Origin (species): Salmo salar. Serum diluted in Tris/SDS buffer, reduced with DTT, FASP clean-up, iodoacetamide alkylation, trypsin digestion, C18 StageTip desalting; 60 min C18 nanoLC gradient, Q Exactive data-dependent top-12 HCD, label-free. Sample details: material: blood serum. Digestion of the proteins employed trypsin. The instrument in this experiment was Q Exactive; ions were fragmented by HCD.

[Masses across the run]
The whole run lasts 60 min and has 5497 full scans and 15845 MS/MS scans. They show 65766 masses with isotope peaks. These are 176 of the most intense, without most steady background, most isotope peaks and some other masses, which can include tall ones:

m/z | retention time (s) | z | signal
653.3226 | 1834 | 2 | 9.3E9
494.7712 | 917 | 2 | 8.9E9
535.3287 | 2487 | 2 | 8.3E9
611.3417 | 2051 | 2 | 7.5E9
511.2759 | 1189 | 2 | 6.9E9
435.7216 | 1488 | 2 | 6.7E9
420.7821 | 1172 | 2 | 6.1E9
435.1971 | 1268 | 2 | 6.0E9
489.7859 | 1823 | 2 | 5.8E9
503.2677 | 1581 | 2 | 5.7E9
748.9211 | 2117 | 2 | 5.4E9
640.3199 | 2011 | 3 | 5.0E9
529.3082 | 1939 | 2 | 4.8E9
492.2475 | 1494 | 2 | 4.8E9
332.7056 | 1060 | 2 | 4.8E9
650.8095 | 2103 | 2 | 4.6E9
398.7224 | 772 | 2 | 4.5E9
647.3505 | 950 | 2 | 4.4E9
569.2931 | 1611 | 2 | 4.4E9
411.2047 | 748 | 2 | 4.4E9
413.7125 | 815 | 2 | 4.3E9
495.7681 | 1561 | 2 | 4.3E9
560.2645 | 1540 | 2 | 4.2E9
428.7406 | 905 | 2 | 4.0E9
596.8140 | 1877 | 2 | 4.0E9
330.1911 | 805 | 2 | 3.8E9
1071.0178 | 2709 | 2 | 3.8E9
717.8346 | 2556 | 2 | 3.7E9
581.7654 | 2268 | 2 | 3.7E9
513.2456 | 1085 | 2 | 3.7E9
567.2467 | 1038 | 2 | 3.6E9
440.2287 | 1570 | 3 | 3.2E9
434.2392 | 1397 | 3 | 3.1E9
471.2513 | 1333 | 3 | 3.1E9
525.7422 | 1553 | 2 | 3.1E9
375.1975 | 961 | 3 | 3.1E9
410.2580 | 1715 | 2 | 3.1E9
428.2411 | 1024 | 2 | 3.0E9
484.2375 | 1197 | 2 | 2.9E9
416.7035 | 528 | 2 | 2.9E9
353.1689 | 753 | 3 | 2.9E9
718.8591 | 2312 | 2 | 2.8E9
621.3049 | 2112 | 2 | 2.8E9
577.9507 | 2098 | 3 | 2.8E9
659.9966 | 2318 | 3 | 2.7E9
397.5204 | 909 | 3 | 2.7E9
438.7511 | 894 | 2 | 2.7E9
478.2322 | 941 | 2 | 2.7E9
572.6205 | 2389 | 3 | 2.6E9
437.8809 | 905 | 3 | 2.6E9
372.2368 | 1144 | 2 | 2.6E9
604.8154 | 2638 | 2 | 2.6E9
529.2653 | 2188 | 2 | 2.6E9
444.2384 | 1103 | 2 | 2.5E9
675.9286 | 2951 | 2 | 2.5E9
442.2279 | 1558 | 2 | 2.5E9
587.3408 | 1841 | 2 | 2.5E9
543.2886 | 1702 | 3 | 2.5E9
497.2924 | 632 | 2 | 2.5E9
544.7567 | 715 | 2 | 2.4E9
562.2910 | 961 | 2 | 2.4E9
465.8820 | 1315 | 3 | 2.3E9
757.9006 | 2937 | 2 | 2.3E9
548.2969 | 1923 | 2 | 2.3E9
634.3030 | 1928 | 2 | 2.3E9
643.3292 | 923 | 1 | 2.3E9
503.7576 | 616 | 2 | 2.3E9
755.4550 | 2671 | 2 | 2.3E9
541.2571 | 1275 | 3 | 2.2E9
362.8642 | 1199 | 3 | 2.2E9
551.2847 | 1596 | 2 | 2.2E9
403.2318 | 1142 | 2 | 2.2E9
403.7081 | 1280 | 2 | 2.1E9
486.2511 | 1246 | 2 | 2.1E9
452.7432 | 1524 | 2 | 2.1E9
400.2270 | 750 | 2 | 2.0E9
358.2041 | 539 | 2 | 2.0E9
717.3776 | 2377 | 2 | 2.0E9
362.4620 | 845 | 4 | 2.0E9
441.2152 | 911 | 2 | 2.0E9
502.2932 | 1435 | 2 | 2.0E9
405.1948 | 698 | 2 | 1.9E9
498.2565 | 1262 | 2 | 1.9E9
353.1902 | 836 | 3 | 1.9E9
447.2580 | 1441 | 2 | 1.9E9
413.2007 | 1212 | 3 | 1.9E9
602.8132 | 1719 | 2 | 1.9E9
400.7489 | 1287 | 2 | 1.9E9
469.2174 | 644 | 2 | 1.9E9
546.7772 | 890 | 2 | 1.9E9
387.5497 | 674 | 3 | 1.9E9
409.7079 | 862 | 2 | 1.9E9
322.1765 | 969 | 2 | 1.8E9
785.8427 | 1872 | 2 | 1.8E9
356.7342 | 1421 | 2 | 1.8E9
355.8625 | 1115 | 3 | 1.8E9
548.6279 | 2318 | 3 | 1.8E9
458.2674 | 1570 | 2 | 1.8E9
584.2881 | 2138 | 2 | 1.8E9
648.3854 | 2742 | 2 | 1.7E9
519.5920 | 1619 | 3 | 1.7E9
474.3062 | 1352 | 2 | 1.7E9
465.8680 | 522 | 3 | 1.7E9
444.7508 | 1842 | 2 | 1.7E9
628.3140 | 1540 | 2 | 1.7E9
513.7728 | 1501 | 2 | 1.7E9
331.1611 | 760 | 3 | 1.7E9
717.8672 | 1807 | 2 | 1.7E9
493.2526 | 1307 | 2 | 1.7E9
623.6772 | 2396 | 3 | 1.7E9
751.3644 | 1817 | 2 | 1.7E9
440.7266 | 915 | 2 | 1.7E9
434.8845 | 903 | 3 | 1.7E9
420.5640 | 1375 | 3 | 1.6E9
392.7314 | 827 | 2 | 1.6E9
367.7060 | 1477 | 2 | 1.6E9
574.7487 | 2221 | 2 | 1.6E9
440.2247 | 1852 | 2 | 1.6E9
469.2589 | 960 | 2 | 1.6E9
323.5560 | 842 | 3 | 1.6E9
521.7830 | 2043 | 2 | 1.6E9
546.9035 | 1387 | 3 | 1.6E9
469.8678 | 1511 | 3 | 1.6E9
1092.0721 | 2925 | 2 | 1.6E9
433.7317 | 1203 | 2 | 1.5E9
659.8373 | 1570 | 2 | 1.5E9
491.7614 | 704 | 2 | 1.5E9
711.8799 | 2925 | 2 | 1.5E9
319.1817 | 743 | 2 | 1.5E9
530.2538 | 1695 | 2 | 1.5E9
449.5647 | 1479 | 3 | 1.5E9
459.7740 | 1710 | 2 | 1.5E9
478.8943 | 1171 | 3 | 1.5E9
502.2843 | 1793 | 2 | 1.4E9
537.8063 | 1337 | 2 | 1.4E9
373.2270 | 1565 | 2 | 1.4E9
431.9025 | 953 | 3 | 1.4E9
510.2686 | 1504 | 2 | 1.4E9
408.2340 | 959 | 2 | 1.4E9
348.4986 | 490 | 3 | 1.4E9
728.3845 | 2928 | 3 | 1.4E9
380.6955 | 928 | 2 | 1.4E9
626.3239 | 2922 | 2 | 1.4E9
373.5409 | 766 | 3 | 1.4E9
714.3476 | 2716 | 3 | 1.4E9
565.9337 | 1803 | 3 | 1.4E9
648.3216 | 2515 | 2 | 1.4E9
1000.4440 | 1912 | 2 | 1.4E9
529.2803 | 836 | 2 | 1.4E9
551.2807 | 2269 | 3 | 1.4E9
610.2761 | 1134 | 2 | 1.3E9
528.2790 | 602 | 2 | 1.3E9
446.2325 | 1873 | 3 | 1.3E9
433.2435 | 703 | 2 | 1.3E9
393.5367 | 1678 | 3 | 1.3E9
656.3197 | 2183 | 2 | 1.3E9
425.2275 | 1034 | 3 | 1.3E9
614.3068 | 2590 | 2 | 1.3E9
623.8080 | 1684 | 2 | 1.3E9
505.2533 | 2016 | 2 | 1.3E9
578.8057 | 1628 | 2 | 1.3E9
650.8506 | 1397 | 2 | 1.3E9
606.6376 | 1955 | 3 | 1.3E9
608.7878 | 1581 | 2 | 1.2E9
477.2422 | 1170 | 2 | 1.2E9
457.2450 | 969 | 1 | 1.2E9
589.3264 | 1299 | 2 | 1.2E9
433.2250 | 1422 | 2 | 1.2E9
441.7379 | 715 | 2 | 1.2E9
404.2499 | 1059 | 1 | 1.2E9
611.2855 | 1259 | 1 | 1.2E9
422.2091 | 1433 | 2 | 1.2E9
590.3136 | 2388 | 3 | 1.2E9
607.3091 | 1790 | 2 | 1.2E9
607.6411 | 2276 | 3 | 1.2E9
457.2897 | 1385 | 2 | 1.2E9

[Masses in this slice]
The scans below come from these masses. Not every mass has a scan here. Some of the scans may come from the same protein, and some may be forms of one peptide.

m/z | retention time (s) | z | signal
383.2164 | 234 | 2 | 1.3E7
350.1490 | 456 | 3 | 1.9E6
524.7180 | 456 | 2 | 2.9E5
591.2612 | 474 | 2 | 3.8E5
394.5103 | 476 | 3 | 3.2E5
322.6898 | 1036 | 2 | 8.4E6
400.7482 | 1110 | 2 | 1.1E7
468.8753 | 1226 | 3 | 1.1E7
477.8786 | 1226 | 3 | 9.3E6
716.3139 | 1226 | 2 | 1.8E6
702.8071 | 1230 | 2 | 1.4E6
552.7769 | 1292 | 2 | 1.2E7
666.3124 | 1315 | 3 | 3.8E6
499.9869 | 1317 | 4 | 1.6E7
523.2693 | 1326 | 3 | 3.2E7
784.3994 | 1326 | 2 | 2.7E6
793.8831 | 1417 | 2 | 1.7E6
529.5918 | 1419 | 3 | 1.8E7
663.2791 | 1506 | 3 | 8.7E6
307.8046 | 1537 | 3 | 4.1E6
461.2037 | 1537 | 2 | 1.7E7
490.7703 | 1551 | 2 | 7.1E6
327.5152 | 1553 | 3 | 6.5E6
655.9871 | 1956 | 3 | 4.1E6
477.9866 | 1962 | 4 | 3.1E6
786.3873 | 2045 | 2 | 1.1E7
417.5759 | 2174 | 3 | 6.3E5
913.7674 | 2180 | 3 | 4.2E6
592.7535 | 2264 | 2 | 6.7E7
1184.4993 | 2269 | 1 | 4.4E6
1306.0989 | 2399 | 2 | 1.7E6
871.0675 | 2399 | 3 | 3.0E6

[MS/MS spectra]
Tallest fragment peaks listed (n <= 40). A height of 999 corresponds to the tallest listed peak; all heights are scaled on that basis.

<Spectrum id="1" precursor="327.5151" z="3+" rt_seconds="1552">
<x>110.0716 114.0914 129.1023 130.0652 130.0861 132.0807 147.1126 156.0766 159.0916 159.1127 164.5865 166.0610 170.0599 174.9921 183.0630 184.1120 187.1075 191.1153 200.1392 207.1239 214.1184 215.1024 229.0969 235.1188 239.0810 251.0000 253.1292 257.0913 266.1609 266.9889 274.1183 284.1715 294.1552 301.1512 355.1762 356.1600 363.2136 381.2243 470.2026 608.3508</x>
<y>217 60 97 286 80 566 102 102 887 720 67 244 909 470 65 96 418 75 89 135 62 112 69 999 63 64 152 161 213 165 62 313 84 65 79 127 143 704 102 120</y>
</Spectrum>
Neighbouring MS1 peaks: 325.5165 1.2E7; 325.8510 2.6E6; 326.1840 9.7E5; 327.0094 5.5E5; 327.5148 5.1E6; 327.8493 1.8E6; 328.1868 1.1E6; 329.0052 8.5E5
Explained peaks: 147.1126 (y1) | 284.1715 (y2) | 381.2243 (y3) | 191.1153 (y3^2+) | 608.3508 (y5) | 274.1183 (b2) | 129.1023 (y1-H2O) | 130.0861 (y1-NH3) | 266.1609 (y2-H2O) | 363.2136 (y3-H2O) | 355.1762 (b3-H2O) | 470.2026 (b4-NH3) | 301.1512 (internal-SVN) | 110.0716 (imm. H) | 159.0916 (imm. W)
Suggested sequence: WSVNIPHK - 0.99
Source protein: a variant or close relative of Hepatocyte growth factor-like protein isoform X1 (LOC106566001, A0A1S3LE48)

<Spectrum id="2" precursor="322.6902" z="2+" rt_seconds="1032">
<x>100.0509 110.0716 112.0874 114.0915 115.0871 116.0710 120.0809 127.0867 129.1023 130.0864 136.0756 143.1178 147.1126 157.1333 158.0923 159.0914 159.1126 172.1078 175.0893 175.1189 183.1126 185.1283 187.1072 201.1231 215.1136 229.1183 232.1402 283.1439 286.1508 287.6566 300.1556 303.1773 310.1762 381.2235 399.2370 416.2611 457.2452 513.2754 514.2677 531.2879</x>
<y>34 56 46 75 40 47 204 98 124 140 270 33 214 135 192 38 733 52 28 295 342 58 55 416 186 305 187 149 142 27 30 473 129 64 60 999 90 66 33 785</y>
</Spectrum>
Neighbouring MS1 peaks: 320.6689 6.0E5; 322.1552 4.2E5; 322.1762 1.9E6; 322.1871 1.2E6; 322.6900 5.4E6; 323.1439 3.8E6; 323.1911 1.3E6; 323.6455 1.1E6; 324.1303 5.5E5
Explained peaks: nothing assigned
Suggested sequence: no reliable match

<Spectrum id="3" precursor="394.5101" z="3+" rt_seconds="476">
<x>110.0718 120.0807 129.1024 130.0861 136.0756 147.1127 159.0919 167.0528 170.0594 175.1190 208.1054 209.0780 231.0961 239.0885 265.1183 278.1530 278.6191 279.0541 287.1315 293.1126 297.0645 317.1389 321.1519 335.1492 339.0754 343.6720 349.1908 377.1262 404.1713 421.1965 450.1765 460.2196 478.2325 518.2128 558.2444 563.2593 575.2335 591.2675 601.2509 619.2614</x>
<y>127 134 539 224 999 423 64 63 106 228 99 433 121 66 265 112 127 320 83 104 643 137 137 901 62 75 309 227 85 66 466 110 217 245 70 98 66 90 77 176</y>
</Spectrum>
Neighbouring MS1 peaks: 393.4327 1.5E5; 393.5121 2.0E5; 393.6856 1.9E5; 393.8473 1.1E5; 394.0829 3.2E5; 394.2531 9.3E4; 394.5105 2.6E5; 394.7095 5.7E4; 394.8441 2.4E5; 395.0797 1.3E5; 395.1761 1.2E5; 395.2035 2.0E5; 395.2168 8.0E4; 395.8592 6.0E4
Explained peaks: 175.1190 (y1) | 335.1492 (y2) | 450.1765 (y3) | 563.2593 (y4) | 317.1389 (b2) | 404.1713 (b3) | 518.2128 (b4) | 619.2614 (b5) | 601.2509 (b5-H2O) | 591.2675 (a5)
Suggested sequence: RC[+57.0215]SNTLDC[+57.0215]R - 0.99
Source protein: Hepatocyte growth factor-like protein isoform X1 (LOC106566001, A0A1S3LE48)

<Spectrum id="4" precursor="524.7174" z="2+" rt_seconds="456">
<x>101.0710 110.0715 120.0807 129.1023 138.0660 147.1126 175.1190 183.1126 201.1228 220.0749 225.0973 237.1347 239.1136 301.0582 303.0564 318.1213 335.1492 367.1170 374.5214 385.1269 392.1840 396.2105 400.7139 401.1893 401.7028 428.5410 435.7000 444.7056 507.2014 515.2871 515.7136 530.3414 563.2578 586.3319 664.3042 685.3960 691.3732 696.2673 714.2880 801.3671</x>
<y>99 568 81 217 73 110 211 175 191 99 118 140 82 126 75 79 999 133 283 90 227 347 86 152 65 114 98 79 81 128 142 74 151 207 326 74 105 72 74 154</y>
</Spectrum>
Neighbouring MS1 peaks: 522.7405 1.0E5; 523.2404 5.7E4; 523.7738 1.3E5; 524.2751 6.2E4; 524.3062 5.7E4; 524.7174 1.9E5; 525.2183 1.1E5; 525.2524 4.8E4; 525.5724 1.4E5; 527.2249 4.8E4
Explained peaks: 175.1190 (y1) | 335.1492 (y2) | 563.2578 (y4) | 664.3042 (y5) | 801.3671 (y6) | 401.1893 (y6^2+) | 444.7056 (y7^2+) | 385.1269 (b3) | 714.2880 (b6) | 318.1213 (y2-NH3) | 392.1840 (y6-H2O^2+) | 435.7000 (y7-H2O^2+) | 367.1170 (b3-H2O) | 696.2673 (b6-H2O) | 220.0749 (a2) | 515.7136 (prec-H2O^2+) | 225.0973 (internal-SH) | 239.1136 (internal-HT) | 110.0715 (imm. H)
Suggested sequence: C[+57.0215]SHTLDC[+57.0215]R - 0.99
Source protein: a variant or close relative of Hepatocyte growth factor-like protein isoform X1 (LOC106566001, A0A1S3LE48)

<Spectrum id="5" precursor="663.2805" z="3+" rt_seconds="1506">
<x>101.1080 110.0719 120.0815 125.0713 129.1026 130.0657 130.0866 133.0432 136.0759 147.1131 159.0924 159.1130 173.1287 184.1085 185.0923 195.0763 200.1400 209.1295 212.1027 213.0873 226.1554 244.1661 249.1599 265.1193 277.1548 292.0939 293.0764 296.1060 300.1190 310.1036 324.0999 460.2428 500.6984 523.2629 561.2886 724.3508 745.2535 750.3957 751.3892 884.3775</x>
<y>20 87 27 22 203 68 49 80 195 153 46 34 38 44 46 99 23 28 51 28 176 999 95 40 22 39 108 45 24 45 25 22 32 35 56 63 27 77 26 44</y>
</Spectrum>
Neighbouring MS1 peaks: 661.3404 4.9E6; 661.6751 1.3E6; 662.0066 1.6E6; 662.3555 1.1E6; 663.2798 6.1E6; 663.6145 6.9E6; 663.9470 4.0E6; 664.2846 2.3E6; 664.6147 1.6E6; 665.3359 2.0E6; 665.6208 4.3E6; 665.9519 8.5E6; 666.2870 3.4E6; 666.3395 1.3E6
Explained peaks: 147.1131 (y1) | 244.1661 (y2) | 460.2428 (y4) | 561.2886 (y5) | 724.3508 (y6) | 884.3775 (y7) | 212.1027 (b2) | 129.1026 (y1-H2O) | 130.0866 (y1-NH3) | 226.1554 (y2-H2O) | 195.0763 (b2-NH3) | 310.1036 (b3-NH3) | 184.1085 (a2) | 185.0923 (internal-PD-CO) | 213.0873 (internal-PD) | 265.1193 (internal-YT) | 296.1060 (internal-C[+57.0215]Y-CO) | 324.0999 (internal-C[+57.0215]Y) | 101.1080 (imm. K) | 110.0719 (imm. H) | 133.0432 (imm. C(cam)) | 136.0759 (imm. Y) | 159.0924 (imm. W)
Suggested sequence: NPDGDQHGPWC[+57.0215]YTTDPK - 0.90
Source protein: Hepatocyte growth factor-like protein isoform X1 (LOC106566001, A0A1S3LE48)

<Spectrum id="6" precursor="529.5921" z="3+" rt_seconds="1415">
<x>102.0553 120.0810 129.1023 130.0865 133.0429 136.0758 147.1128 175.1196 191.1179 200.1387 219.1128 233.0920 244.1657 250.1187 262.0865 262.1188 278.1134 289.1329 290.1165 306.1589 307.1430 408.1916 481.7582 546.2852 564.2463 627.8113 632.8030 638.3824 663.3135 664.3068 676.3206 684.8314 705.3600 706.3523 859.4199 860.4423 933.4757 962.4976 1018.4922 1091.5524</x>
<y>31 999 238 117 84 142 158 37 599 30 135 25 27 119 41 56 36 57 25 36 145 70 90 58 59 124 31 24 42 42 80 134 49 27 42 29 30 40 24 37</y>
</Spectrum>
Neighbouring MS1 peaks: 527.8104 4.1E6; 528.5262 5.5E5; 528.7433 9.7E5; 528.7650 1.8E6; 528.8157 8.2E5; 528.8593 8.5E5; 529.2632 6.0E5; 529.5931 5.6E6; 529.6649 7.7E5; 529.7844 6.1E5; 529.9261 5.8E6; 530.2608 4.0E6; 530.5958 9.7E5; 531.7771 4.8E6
Explained peaks: 147.1128 (y1) | 307.1430 (y2) | 408.1916 (y3) | 705.3600 (y6) | 481.7582 (y8^2+) | 1091.5524 (y9) | 546.2852 (y9^2+) | 627.8113 (y10^2+) | 684.8314 (y11^2+) | 219.1128 (b2) | 129.1023 (y1-H2O) | 130.0865 (y1-NH3) | 289.1329 (y2-H2O) | 290.1165 (y2-NH3) | 676.3206 (y11-NH3^2+) | 191.1179 (a2) | 250.1187 (internal-NY-CO) | 262.0865 (internal-TC[+57.0215]) | 262.1188 (internal-FN) | 278.1134 (internal-NY) | 102.0553 (imm. E) | 120.0810 (imm. F) | 133.0429 (imm. C(cam)) | 136.0758 (imm. Y)
Suggested sequence: AFNYETRPSITC[+57.0215]K - 0.99
Source protein: Hepatocyte growth factor-like protein isoform X1 (LOC106566001, A0A1S3LE48)

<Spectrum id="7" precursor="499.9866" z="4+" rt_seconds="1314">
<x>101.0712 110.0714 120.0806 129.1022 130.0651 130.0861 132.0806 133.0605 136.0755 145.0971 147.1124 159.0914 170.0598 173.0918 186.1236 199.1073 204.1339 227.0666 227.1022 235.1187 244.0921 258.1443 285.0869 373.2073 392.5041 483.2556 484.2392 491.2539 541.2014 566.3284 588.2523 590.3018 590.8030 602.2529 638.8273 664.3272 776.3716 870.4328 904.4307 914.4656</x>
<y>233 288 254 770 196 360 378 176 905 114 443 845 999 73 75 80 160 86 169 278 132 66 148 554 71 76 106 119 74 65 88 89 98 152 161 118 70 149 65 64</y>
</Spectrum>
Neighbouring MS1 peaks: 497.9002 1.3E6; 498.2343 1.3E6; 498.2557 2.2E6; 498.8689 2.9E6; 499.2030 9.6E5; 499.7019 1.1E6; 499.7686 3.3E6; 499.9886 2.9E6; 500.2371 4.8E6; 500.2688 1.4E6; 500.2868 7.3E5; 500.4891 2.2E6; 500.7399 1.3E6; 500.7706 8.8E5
Explained peaks: 147.1124 (y1) | 373.2073 (y3) | 664.3272 (y5) | 914.4656 (y7) | 590.3018 (y9^2+) | 638.8273 (y10^2+) | 129.1022 (y1-H2O) | 130.0861 (y1-NH3) | 258.1443 (y2-H2O) | 483.2556 (y4-H2O) | 484.2392 (y4-NH3) | 541.2014 (b4-NH3) | 602.2529 (b9-NH3^2+) | 199.1073 (internal-PE-CO) | 227.1022 (internal-PE) | 235.1187 (internal-PH) | 244.0921 (internal-DQ) | 101.0712 (imm. Q) | 110.0714 (imm. H) | 136.0755 (imm. Y) | 159.0914 (imm. W) | 590.8030 (y9^2+ isotope)
Suggested sequence: WDQQYPHQHIYQPEK - 0.90
Source protein: Hepatocyte growth factor-like protein isoform X1 (LOC106566001, A0A1S3LE48)

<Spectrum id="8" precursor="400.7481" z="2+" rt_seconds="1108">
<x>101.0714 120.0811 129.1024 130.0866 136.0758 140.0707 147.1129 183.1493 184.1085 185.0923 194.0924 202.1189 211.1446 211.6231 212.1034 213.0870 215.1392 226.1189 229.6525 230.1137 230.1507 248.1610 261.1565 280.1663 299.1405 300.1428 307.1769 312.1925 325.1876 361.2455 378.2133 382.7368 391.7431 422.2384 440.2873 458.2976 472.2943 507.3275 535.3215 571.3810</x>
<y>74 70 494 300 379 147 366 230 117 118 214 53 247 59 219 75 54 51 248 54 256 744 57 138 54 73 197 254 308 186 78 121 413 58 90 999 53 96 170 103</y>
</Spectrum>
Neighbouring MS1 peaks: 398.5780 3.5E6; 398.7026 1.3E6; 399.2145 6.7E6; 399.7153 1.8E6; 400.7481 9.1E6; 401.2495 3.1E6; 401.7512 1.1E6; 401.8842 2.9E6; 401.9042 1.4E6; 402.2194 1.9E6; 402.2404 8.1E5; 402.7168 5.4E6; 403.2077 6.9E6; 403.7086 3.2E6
Explained peaks: 147.1129 (y1) | 248.1610 (y2) | 361.2455 (y3) | 458.2976 (y4) | 229.6525 (y4^2+) | 571.3810 (y5) | 230.1137 (b2) | 129.1024 (y1-H2O) | 130.0866 (y1-NH3) | 230.1507 (y2-H2O) | 440.2873 (y4-H2O) | 212.1034 (b2-H2O) | 213.0870 (b2-NH3) | 325.1876 (b3-H2O) | 422.2384 (b4-H2O) | 535.3215 (b5-H2O) | 101.0714 (a1) | 202.1189 (a2) | 391.7431 (prec-H2O^2+) | 183.1493 (internal-IP-CO) | 211.1446 (internal-IP) | 215.1392 (internal-TI) | 312.1925 (internal-TIP)
Suggested sequence: QTIPLTK - 0.99
Source protein: Hepatocyte growth factor-like protein isoform X1 (LOC106566001, A0A1S3LE48)

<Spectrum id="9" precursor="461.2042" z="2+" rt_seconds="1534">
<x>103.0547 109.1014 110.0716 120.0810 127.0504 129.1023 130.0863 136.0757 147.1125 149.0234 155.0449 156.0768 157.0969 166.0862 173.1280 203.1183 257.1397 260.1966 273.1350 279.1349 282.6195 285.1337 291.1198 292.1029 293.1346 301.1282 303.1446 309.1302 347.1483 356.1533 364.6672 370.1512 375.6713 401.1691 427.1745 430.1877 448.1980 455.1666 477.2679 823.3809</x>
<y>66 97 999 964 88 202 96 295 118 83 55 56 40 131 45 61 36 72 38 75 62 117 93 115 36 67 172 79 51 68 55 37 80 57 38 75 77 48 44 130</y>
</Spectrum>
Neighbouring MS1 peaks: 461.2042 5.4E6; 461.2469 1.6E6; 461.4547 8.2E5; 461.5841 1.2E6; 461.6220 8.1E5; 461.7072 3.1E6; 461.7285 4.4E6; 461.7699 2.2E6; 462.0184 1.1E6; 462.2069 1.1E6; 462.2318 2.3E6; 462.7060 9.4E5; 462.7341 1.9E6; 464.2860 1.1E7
Explained peaks: 166.0862 (y1) | 303.1446 (y2) | 375.6713 (y5^2+) | 309.1302 (b3) | 285.1337 (y2-H2O) | 155.0449 (b2-NH3) | 291.1198 (b3-H2O) | 292.1029 (b3-NH3) | 455.1666 (b4-NH3) | 301.1282 (b5-H2O^2+) | 370.1512 (b6-NH3^2+) | 448.1980 (internal-HYF) | 110.0716 (imm. H) | 120.0810 (imm. F) | 136.0757 (imm. Y)
Suggested sequence: GNHYFHF - 0.95
Source protein: Hemopexin (hpxa, A0A1S3PQV6)

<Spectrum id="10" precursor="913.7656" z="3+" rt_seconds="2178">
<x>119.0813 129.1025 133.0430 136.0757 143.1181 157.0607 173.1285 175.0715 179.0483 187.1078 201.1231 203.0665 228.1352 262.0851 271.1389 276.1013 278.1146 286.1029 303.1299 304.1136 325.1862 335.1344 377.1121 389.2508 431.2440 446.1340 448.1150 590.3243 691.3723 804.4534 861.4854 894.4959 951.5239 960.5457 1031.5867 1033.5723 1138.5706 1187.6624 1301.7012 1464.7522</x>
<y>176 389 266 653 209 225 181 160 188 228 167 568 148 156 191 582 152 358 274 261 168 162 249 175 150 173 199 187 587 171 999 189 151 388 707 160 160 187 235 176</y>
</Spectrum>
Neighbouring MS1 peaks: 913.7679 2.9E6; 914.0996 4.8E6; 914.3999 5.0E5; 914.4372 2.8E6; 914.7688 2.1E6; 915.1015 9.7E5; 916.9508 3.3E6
Explained peaks: 389.2508 (y4) | 590.3243 (y6) | 691.3723 (y7) | 804.4534 (y8) | 861.4854 (y9) | 431.2440 (y9^2+) | 960.5457 (y10) | 1031.5867 (y11) | 1187.6624 (y13) | 1301.7012 (y14) | 1464.7522 (y15) | 894.4959 (y18^2+) | 951.5239 (y20^2+) | 1138.5706 (y24^2+) | 203.0665 (b2) | 304.1136 (b3) | 129.1025 (y1-H2O) | 286.1029 (b3-H2O) | 446.1340 (b4-H2O) | 175.0715 (a2) | 228.1352 (internal-GVA) | 262.0851 (internal-TC[+57.0215]) | 271.1389 (internal-NGV) | 278.1146 (internal-YN) | 303.1299 (internal-TSN) | 325.1862 (internal-GGPL) | 335.1344 (internal-YNG) | 377.1121 (internal-DTC[+57.0215]) | 448.1150 (internal-C[+57.0215]DGD) | 133.0430 (imm. C(cam)) | 136.0757 (imm. Y)
Suggested sequence: SDTC[+57.0215]DGDSGGPLLYNGVAVGITSNGGKK - 0.99
Source protein: trypsin (LOC101448046, M4V2E4)

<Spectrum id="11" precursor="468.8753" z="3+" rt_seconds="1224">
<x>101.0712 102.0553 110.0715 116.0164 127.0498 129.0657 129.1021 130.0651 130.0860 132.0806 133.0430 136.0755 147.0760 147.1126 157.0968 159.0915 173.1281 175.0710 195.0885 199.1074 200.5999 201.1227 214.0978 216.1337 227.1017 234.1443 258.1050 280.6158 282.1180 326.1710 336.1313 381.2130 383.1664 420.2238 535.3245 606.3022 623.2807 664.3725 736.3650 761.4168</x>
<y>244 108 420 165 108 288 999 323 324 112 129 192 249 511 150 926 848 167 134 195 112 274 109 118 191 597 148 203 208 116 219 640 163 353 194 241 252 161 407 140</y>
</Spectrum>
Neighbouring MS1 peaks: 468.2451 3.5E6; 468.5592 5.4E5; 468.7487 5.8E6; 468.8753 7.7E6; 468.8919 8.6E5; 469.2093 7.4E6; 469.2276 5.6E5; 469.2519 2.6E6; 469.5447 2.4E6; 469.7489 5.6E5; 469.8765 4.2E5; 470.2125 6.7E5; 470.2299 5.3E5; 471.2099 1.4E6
Explained peaks: 147.1126 (y1) | 234.1443 (y2) | 420.2238 (y3) | 606.3022 (y4) | 282.1180 (b3) | 383.1664 (b4) | 336.1313 (b6^2+) | 129.1021 (y1-H2O) | 130.0860 (y1-NH3) | 216.1337 (y2-H2O) | 127.0498 (b2-H2O) | 101.0712 (imm. Q) | 110.0715 (imm. H) | 133.0430 (imm. C(cam)) | 159.0915 (imm. W)
Suggested sequence: SGHTC[+57.0215]QQWWSK - 0.99
Source protein: Hepatocyte growth factor-like protein isoform X1 (LOC106566001, A0A1S3LE48)

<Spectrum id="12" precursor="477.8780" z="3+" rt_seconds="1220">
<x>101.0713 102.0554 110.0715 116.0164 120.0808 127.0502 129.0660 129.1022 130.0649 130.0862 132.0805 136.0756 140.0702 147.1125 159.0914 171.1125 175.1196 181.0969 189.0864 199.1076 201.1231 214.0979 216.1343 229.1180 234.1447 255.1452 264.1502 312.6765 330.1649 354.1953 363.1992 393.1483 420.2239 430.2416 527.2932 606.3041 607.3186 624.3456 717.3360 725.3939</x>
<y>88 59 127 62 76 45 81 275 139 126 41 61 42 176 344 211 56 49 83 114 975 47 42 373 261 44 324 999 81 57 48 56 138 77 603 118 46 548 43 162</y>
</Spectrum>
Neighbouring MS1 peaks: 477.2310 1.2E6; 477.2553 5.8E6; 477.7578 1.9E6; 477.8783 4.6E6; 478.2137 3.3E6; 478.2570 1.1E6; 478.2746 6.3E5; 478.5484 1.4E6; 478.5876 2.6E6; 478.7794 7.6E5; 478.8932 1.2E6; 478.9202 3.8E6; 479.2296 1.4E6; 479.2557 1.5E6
Explained peaks: 147.1125 (y1) | 234.1447 (y2) | 420.2239 (y3) | 606.3041 (y4) | 129.1022 (y1-H2O) | 130.0862 (y1-NH3) | 216.1343 (y2-H2O) | 717.3360 (y5-NH3) | 393.1483 (b4-NH3) | 101.0713 (imm. Q) | 110.0715 (imm. H) | 159.0914 (imm. W)
Suggested sequence: NGHTC[+57.0215]QQWWSK - 0.90
Source protein: a variant or close relative of Hepatocyte growth factor-like protein isoform X1 (LOC106566001, A0A1S3LE48)

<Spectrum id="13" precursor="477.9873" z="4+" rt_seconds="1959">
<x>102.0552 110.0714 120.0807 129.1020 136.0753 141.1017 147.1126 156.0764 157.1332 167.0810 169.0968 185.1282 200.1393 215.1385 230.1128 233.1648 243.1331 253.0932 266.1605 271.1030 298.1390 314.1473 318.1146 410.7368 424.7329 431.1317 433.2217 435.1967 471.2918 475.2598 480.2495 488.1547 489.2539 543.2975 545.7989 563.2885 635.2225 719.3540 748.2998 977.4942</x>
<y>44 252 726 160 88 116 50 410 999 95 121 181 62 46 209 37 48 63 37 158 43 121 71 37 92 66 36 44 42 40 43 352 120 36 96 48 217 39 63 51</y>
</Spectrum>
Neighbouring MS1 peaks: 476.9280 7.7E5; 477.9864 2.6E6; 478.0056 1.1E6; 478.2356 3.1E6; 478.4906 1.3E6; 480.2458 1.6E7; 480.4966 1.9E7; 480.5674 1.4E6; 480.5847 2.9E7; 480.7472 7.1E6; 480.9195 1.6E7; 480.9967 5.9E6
Explained peaks: 156.0764 (y1) | 271.1030 (y2) | 431.1317 (y3) | 488.1547 (y4) | 635.2225 (y5) | 318.1146 (y5^2+) | 748.2998 (y6) | 185.1282 (b2) | 424.7329 (b8^2+) | 253.0932 (y2-H2O) | 157.1332 (a2) | 141.1017 (internal-PA-CO) | 169.0968 (internal-PA) | 215.1385 (internal-LE-CO) | 243.1331 (internal-LE) | 266.1605 (internal-HK) | 298.1390 (internal-PAE) | 435.1967 (internal-PAEH) | 563.2885 (internal-PAEHK) | 102.0552 (imm. E) | 110.0714 (imm. H) | 120.0807 (imm. F)
Suggested sequence: AIPAEHKTALELFGC[+57.0215]DH - 0.99
Source protein: Hemopexin (hpxa, A0A1S3PQV6)

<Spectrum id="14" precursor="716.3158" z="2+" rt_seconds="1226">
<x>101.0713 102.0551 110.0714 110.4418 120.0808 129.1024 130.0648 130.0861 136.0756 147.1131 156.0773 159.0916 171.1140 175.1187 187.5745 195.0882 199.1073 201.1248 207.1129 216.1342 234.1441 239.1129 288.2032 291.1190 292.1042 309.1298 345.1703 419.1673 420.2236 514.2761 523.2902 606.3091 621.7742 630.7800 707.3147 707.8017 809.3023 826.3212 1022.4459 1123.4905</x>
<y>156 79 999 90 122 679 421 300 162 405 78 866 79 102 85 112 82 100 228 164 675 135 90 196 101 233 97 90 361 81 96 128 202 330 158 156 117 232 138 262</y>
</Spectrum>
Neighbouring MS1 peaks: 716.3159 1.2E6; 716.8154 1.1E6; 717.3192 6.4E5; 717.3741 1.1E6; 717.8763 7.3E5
The same neutral mass as scan 12, in a different charge state and at about the same time. The peaks in common include that scan's y1, y2, y3 and y4.
Explained peaks: 147.1131 (y1) | 234.1441 (y2) | 420.2236 (y3) | 606.3091 (y4) | 1022.4459 (y7) | 1123.4905 (y8) | 630.7800 (y9^2+) | 309.1298 (b3) | 826.3212 (b7) | 129.1024 (y1-H2O) | 130.0861 (y1-NH3) | 216.1342 (y2-H2O) | 621.7742 (y9-H2O^2+) | 291.1190 (b3-H2O) | 292.1042 (b3-NH3) | 809.3023 (b7-NH3) | 707.3147 (prec-H2O^2+) | 707.8017 (prec-NH3^2+) | 195.0882 (internal-GH) | 239.1129 (internal-HT) | 101.0713 (imm. Q) | 110.0714 (imm. H) | 159.0916 (imm. W)
Suggested sequence: NGHTC[+57.0215]QQWWSK - 0.99
Source protein: a variant or close relative of Hepatocyte growth factor-like protein isoform X1 (LOC106566001, A0A1S3LE48)

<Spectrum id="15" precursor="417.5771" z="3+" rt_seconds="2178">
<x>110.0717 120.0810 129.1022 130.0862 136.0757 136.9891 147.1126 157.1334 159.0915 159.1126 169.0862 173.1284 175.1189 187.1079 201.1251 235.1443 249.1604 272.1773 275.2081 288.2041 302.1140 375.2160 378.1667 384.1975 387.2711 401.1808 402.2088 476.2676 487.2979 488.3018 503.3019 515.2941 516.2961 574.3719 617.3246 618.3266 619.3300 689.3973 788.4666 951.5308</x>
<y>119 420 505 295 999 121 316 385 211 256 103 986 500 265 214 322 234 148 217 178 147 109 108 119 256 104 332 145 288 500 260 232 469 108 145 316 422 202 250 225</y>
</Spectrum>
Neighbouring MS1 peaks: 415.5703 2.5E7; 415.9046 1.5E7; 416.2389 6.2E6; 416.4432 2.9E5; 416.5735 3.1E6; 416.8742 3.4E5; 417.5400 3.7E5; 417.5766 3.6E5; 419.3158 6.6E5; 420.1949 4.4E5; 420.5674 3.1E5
Explained peaks: 147.1126 (y1) | 275.2081 (y2) | 574.3719 (y4) | 689.3973 (y5) | 788.4666 (y6) | 951.5308 (y7) | 476.2676 (y7^2+) | 187.1079 (b2) | 129.1022 (y1-H2O) | 130.0862 (y1-NH3) | 159.1126 (a2) | 378.1667 (internal-YVD) | 401.1808 (internal-VDW) | 136.0757 (imm. Y) | 159.0915 (imm. W)
Suggested sequence: VSIYVDWIKK - 0.98
Source protein: a variant or close relative of Hepatocyte growth factor-like protein isoform X1 (LOC106566001, A0A1S3LE48)

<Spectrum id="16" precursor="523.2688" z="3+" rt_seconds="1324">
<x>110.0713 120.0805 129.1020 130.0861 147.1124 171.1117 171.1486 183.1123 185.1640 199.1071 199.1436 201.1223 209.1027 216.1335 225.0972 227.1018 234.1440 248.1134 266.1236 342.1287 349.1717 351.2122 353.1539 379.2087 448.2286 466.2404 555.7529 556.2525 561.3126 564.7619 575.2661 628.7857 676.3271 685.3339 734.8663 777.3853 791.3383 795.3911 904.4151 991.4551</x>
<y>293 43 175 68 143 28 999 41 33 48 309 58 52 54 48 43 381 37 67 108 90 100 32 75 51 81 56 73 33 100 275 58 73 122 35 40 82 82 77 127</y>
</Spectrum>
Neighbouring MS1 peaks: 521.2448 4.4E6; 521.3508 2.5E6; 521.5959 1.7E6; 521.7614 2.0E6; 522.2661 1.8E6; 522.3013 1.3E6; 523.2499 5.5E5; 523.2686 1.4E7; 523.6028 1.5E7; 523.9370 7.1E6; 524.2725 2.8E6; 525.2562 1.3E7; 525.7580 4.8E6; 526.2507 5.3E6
Explained peaks: 147.1124 (y1) | 234.1440 (y2) | 349.1717 (y3) | 575.2661 (y5) | 791.3383 (y7) | 904.4151 (y8) | 991.4551 (y9) | 564.7619 (y10^2+) | 628.7857 (y12^2+) | 685.3339 (y13^2+) | 734.8663 (y14^2+) | 199.1436 (b2) | 129.1020 (y1-H2O) | 130.0861 (y1-NH3) | 216.1335 (y2-H2O) | 555.7529 (y10-H2O^2+) | 556.2525 (y10-NH3^2+) | 676.3271 (y13-H2O^2+) | 171.1486 (a2) | 171.1117 (internal-LG) | 183.1123 (internal-SL-H2O) | 199.1071 (internal-EP-CO) | 201.1223 (internal-SL) | 209.1027 (internal-AH) | 225.0972 (internal-HS) | 227.1018 (internal-EP) | 266.1236 (internal-GAH) | 342.1287 (internal-PED) | 353.1539 (internal-GAHS) | 379.2087 (internal-LGAH) | 110.0713 (imm. H)
Suggested sequence: VVLGAHSLSEPEDSK - 0.99
Source protein: trypsin (LOC101448046, M4V2E4)

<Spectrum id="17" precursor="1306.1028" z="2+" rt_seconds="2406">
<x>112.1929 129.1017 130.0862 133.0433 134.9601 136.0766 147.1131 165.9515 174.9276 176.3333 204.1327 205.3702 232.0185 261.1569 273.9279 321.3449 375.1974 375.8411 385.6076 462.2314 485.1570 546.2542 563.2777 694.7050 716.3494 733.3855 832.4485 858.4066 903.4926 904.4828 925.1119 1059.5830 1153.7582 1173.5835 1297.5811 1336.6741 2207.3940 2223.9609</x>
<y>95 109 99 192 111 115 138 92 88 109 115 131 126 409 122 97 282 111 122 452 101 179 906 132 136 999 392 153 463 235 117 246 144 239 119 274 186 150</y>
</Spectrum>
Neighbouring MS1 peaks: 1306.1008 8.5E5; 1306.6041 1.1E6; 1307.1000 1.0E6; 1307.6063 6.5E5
Relative to scan 10, the neutral mass is about 128.08 Da lighter. Shifted by that mass: scan 10's y6 to 462.2314 (y5 here), y7 to 563.2777 (y6 here), y9 to 733.3855 (y8 here), y10 to 832.4485 (y9 here), y11 to 903.4926 (y10 here).
Explained peaks: 147.1131 (y1) | 204.1327 (y2) | 261.1569 (y3) | 375.1974 (y4) | 462.2314 (y5) | 563.2777 (y6) | 733.3855 (y8) | 832.4485 (y9) | 903.4926 (y10) | 1059.5830 (y12) | 1336.6741 (y14) | 129.1017 (y1-H2O) | 130.0862 (y1-NH3) | 546.2542 (y6-NH3) | 716.3494 (y8-NH3) | 1297.5811 (prec-NH3^2+) | 133.0433 (imm. C(cam)) | 136.0766 (imm. Y)
Suggested sequence: SDTC[+57.0215]DGDSGGPLLYNGVAVGITSNGGK - 0.90
Source protein: trypsin (LOC101448046, M4V2E4)

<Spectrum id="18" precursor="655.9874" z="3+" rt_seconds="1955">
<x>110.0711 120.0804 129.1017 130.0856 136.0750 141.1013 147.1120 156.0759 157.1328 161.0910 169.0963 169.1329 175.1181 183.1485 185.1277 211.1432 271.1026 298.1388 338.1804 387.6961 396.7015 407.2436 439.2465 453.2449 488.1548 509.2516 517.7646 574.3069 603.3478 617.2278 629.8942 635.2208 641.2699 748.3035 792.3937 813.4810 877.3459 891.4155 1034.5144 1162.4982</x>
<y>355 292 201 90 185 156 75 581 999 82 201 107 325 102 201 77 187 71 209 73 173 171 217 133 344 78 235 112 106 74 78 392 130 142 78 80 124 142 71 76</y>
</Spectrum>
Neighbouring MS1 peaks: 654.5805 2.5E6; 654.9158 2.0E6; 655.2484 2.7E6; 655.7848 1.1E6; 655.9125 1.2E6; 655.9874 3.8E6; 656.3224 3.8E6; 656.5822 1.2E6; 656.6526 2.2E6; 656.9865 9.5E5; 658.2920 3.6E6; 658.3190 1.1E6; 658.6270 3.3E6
Explained peaks: 156.0759 (y1) | 271.1026 (y2) | 488.1548 (y4) | 635.2208 (y5) | 748.3035 (y6) | 877.3459 (y7) | 891.4155 (y15^2+) | 185.1277 (b2) | 453.2449 (b8^2+) | 157.1328 (a2) | 141.1013 (internal-PA-CO) | 169.0963 (internal-PA) | 183.1485 (internal-IP-CO) | 211.1432 (internal-IP) | 298.1388 (internal-PAE) | 110.0711 (imm. H) | 120.0804 (imm. F)
Suggested sequence: AIPAEHK[+57.0215]TALELFGC[+57.0215]DH - 0.40 / AIPAEH[+57.0215]KTALELFGC[+57.0215]DH - 0.25
Source protein: Hemopexin (hpxa, A0A1S3PQV6), if the peptide is right

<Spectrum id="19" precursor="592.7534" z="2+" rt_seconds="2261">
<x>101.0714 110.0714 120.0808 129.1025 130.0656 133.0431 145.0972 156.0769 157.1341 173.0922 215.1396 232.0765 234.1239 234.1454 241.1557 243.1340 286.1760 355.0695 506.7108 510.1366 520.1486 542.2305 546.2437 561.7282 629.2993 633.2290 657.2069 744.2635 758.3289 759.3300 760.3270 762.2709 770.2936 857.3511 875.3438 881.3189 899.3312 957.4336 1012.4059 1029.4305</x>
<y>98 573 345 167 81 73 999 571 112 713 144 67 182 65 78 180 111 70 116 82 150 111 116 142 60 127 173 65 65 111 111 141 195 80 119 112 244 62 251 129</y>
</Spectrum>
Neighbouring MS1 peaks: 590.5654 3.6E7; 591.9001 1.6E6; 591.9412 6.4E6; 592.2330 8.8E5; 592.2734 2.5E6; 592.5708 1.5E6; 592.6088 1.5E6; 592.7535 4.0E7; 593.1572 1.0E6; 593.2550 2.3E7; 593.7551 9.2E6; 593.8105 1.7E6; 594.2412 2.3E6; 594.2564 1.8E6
Explained peaks: 156.0769 (y1) | 510.1366 (y4) | 657.2069 (y5) | 770.2936 (y6) | 899.3312 (y7) | 506.7108 (y8^2+) | 542.2305 (y9^2+) | 173.0922 (b2) | 286.1760 (b3) | 1029.4305 (b9) | 881.3189 (y7-H2O) | 145.0972 (a2) | 215.1396 (internal-LE-CO) | 243.1340 (internal-LE) | 355.0695 (internal-GC[+57.0215]D[+21.9819]) | 110.0714 (imm. H) | 120.0808 (imm. F) | 133.0431 (imm. C(cam))
Suggested sequence: TALELFGC[+57.0215]DH with a sodium ion in place of a proton (+21.982 Da) (unlocalised) - 0.90
Source protein: Hemopexin (hpxa, A0A1S3PQV6)

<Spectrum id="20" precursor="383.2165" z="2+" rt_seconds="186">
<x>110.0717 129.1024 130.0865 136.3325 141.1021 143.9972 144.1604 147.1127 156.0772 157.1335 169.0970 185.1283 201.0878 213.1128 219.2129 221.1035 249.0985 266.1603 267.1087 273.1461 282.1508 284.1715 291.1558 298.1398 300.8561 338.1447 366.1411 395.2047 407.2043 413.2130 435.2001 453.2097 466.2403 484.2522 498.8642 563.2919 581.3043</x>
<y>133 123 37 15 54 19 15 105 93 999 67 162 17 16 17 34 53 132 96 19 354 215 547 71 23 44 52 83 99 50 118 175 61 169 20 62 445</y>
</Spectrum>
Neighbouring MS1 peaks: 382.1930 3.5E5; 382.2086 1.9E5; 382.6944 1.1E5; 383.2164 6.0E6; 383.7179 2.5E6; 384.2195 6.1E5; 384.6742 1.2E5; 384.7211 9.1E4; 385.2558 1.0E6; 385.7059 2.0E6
Explained peaks: 147.1127 (y1) | 284.1715 (y2) | 413.2130 (y3) | 484.2522 (y4) | 581.3043 (y5) | 291.1558 (y5^2+) | 185.1283 (b2) | 129.1024 (y1-H2O) | 130.0865 (y1-NH3) | 266.1603 (y2-H2O) | 395.2047 (y3-H2O) | 466.2403 (y4-H2O) | 563.2919 (y5-H2O) | 282.1508 (y5-H2O^2+) | 157.1335 (a2) | 141.1021 (internal-PA-CO) | 169.0970 (internal-PA) | 201.0878 (internal-AE) | 249.0985 (internal-EH-H2O) | 267.1087 (internal-EH) | 298.1398 (internal-PAE) | 338.1447 (internal-AEH) | 435.2001 (internal-PAEH) | 110.0717 (imm. H)
Suggested sequence: AIPAEHK - 0.99
Source protein: Hemopexin (hpxa, A0A1S3PQV6)

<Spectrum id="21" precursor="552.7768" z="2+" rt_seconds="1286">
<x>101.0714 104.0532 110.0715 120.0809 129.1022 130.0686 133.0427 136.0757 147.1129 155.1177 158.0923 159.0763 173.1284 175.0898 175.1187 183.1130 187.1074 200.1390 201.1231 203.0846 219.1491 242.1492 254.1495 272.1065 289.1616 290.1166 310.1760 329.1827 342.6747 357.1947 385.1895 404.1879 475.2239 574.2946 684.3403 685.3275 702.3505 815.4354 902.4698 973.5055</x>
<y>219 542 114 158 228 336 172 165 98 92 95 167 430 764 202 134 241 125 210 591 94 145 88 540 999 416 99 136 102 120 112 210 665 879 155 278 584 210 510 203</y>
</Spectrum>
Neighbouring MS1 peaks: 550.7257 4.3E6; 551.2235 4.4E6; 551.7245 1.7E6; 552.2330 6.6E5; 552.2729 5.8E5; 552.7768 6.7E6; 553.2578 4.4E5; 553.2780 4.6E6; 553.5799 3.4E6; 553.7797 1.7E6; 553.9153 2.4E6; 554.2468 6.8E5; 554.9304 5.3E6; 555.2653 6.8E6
Explained peaks: 175.1187 (y1) | 289.1616 (y3) | 404.1879 (y4) | 475.2239 (y5) | 574.2946 (y6) | 702.3505 (y7) | 815.4354 (y8) | 902.4698 (y9) | 973.5055 (y10) | 203.0846 (b2) | 290.1166 (b3) | 158.0923 (y1-NH3) | 685.3275 (y7-NH3) | 342.6747 (y7-H2O^2+) | 272.1065 (b3-H2O) | 385.1895 (b4-H2O) | 684.3403 (b7-NH3) | 175.0898 (a2) | 159.0763 (internal-AS) | 173.1284 (internal-SL-CO) | 183.1130 (internal-SL-H2O) | 201.1231 (internal-SL) | 242.1492 (internal-LQ) | 329.1827 (internal-SLQ) | 101.0714 (imm. Q) | 104.0532 (imm. M)
Suggested sequence: MASLQVADGGR - 0.99
Source protein: trypsin (LOC101448046, M4V2E4)

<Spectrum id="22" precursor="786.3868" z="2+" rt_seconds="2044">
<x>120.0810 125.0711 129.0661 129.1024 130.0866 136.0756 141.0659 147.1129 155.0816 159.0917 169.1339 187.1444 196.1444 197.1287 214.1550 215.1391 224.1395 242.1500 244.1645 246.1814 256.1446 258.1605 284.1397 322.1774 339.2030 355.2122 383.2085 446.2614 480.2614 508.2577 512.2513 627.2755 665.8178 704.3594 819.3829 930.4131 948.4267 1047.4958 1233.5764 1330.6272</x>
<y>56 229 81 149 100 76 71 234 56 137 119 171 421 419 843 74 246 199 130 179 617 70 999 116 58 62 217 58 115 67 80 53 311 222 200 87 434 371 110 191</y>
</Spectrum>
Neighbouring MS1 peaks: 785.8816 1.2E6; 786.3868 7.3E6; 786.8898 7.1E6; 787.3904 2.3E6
Explained peaks: 147.1129 (y1) | 246.1814 (y2) | 446.2614 (y4) | 704.3594 (y7) | 819.3829 (y8) | 948.4267 (y9) | 1047.4958 (y10) | 1233.5764 (y11) | 1330.6272 (y12) | 665.8178 (y12^2+) | 242.1500 (b2) | 339.2030 (b3) | 129.1024 (y1-H2O) | 130.0866 (y1-NH3) | 930.4131 (y9-H2O) | 224.1395 (b2-H2O) | 322.1774 (b3-NH3) | 508.2577 (b4-NH3) | 214.1550 (a2) | 256.1446 (internal-PW-CO) | 284.1397 (internal-PW) | 383.2085 (internal-PWV) | 512.2513 (internal-PWVE) | 627.2755 (internal-PWVED) | 159.0917 (imm. W)
Suggested sequence: QLPWVEDGSNAEVK - 0.99
Source protein: Hepatocyte growth factor-like protein isoform X1 (LOC106566001, A0A1S3LE48)

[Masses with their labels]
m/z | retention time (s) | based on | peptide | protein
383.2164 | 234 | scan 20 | AIPAEHK | hpxa
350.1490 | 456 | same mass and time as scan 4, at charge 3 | C[+57.0215]SHTLDC[+57.0215]R | a variant or close relative of Hepatocyte growth factor-like protein isoform X1 (A0A1S3LE48)
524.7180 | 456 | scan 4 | C[+57.0215]SHTLDC[+57.0215]R | a variant or close relative of Hepatocyte growth factor-like protein isoform X1 (A0A1S3LE48)
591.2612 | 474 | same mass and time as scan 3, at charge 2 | RC[+57.0215]SNTLDC[+57.0215]R | Hepatocyte growth factor-like protein isoform X1 (A0A1S3LE48)
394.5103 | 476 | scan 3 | RC[+57.0215]SNTLDC[+57.0215]R | Hepatocyte growth factor-like protein isoform X1 (A0A1S3LE48)
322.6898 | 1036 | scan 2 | not assigned | -
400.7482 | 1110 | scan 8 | QTIPLTK | Hepatocyte growth factor-like protein isoform X1 (A0A1S3LE48)
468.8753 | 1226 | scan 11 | SGHTC[+57.0215]QQWWSK | Hepatocyte growth factor-like protein isoform X1 (A0A1S3LE48)
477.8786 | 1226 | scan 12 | NGHTC[+57.0215]QQWWSK | a variant or close relative of Hepatocyte growth factor-like protein isoform X1 (A0A1S3LE48)
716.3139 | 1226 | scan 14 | NGHTC[+57.0215]QQWWSK | a variant or close relative of Hepatocyte growth factor-like protein isoform X1 (A0A1S3LE48)
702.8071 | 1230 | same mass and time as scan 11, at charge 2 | SGHTC[+57.0215]QQWWSK | Hepatocyte growth factor-like protein isoform X1 (A0A1S3LE48)
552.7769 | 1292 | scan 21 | MASLQVADGGR | trypsin (M4V2E4)
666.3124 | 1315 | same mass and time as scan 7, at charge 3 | WDQQYPHQHIYQPEK | Hepatocyte growth factor-like protein isoform X1 (A0A1S3LE48)
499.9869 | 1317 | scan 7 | WDQQYPHQHIYQPEK | Hepatocyte growth factor-like protein isoform X1 (A0A1S3LE48)
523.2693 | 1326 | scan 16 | VVLGAHSLSEPEDSK | trypsin (M4V2E4)
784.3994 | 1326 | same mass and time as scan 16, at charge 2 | VVLGAHSLSEPEDSK | trypsin (M4V2E4)
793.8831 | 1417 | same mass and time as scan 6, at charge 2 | AFNYETRPSITC[+57.0215]K | Hepatocyte growth factor-like protein isoform X1 (A0A1S3LE48)
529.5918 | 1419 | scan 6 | AFNYETRPSITC[+57.0215]K | Hepatocyte growth factor-like protein isoform X1 (A0A1S3LE48)
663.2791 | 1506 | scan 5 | NPDGDQHGPWC[+57.0215]YTTDPK | Hepatocyte growth factor-like protein isoform X1 (A0A1S3LE48)
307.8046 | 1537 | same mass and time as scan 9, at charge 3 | GNHYFHF | hpxa
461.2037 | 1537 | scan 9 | GNHYFHF | hpxa
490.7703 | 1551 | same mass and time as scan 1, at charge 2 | WSVNIPHK | a variant or close relative of Hepatocyte growth factor-like protein isoform X1 (A0A1S3LE48)
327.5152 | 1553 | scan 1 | WSVNIPHK | a variant or close relative of Hepatocyte growth factor-like protein isoform X1 (A0A1S3LE48)
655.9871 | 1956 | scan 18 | AIPAEHK[+57.0215]TALELFGC[+57.0215]DH (only a guess) | hpxa, if the peptide is right
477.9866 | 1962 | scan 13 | AIPAEHKTALELFGC[+57.0215]DH | hpxa
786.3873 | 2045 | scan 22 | QLPWVEDGSNAEVK | Hepatocyte growth factor-like protein isoform X1 (A0A1S3LE48)
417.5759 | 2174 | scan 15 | VSIYVDWIKK | a variant or close relative of Hepatocyte growth factor-like protein isoform X1 (A0A1S3LE48)
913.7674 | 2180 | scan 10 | SDTC[+57.0215]DGDSGGPLLYNGVAVGITSNGGKK | trypsin (M4V2E4)
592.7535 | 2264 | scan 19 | TALELFGC[+57.0215]DH plus a sodium ion in place of a proton (+21.982 Da), site not determined | hpxa
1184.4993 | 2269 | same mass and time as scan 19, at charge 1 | TALELFGC[+57.0215]DH with a sodium ion in place of a proton (+21.982 Da); the site is not settled | hpxa
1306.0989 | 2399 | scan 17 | SDTC[+57.0215]DGDSGGPLLYNGVAVGITSNGGK | trypsin (M4V2E4)
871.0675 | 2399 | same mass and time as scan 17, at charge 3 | SDTC[+57.0215]DGDSGGPLLYNGVAVGITSNGGK | trypsin (M4V2E4)

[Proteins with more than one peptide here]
- Scans 1, 3, 4, 5, 6, 7, 8, 11, 12, 14, 15 and 22: 11 peptides of Hepatocyte growth factor-like protein isoform X1 (LOC106566001, A0A1S3LE48) or of its close relatives.
- Scans 9, 13, 19 and 20: 4 peptides of Hemopexin (hpxa, A0A1S3PQV6). These scans cover residues 415-421 and 432-448 of its 448 residues. Scan 18 may belong here too.
- Scans 10, 16, 17 and 21: 4 peptides of trypsin (LOC101448046, M4V2E4). These scans cover residues 1-11, 42-56 and 166-193 of its 219 residues.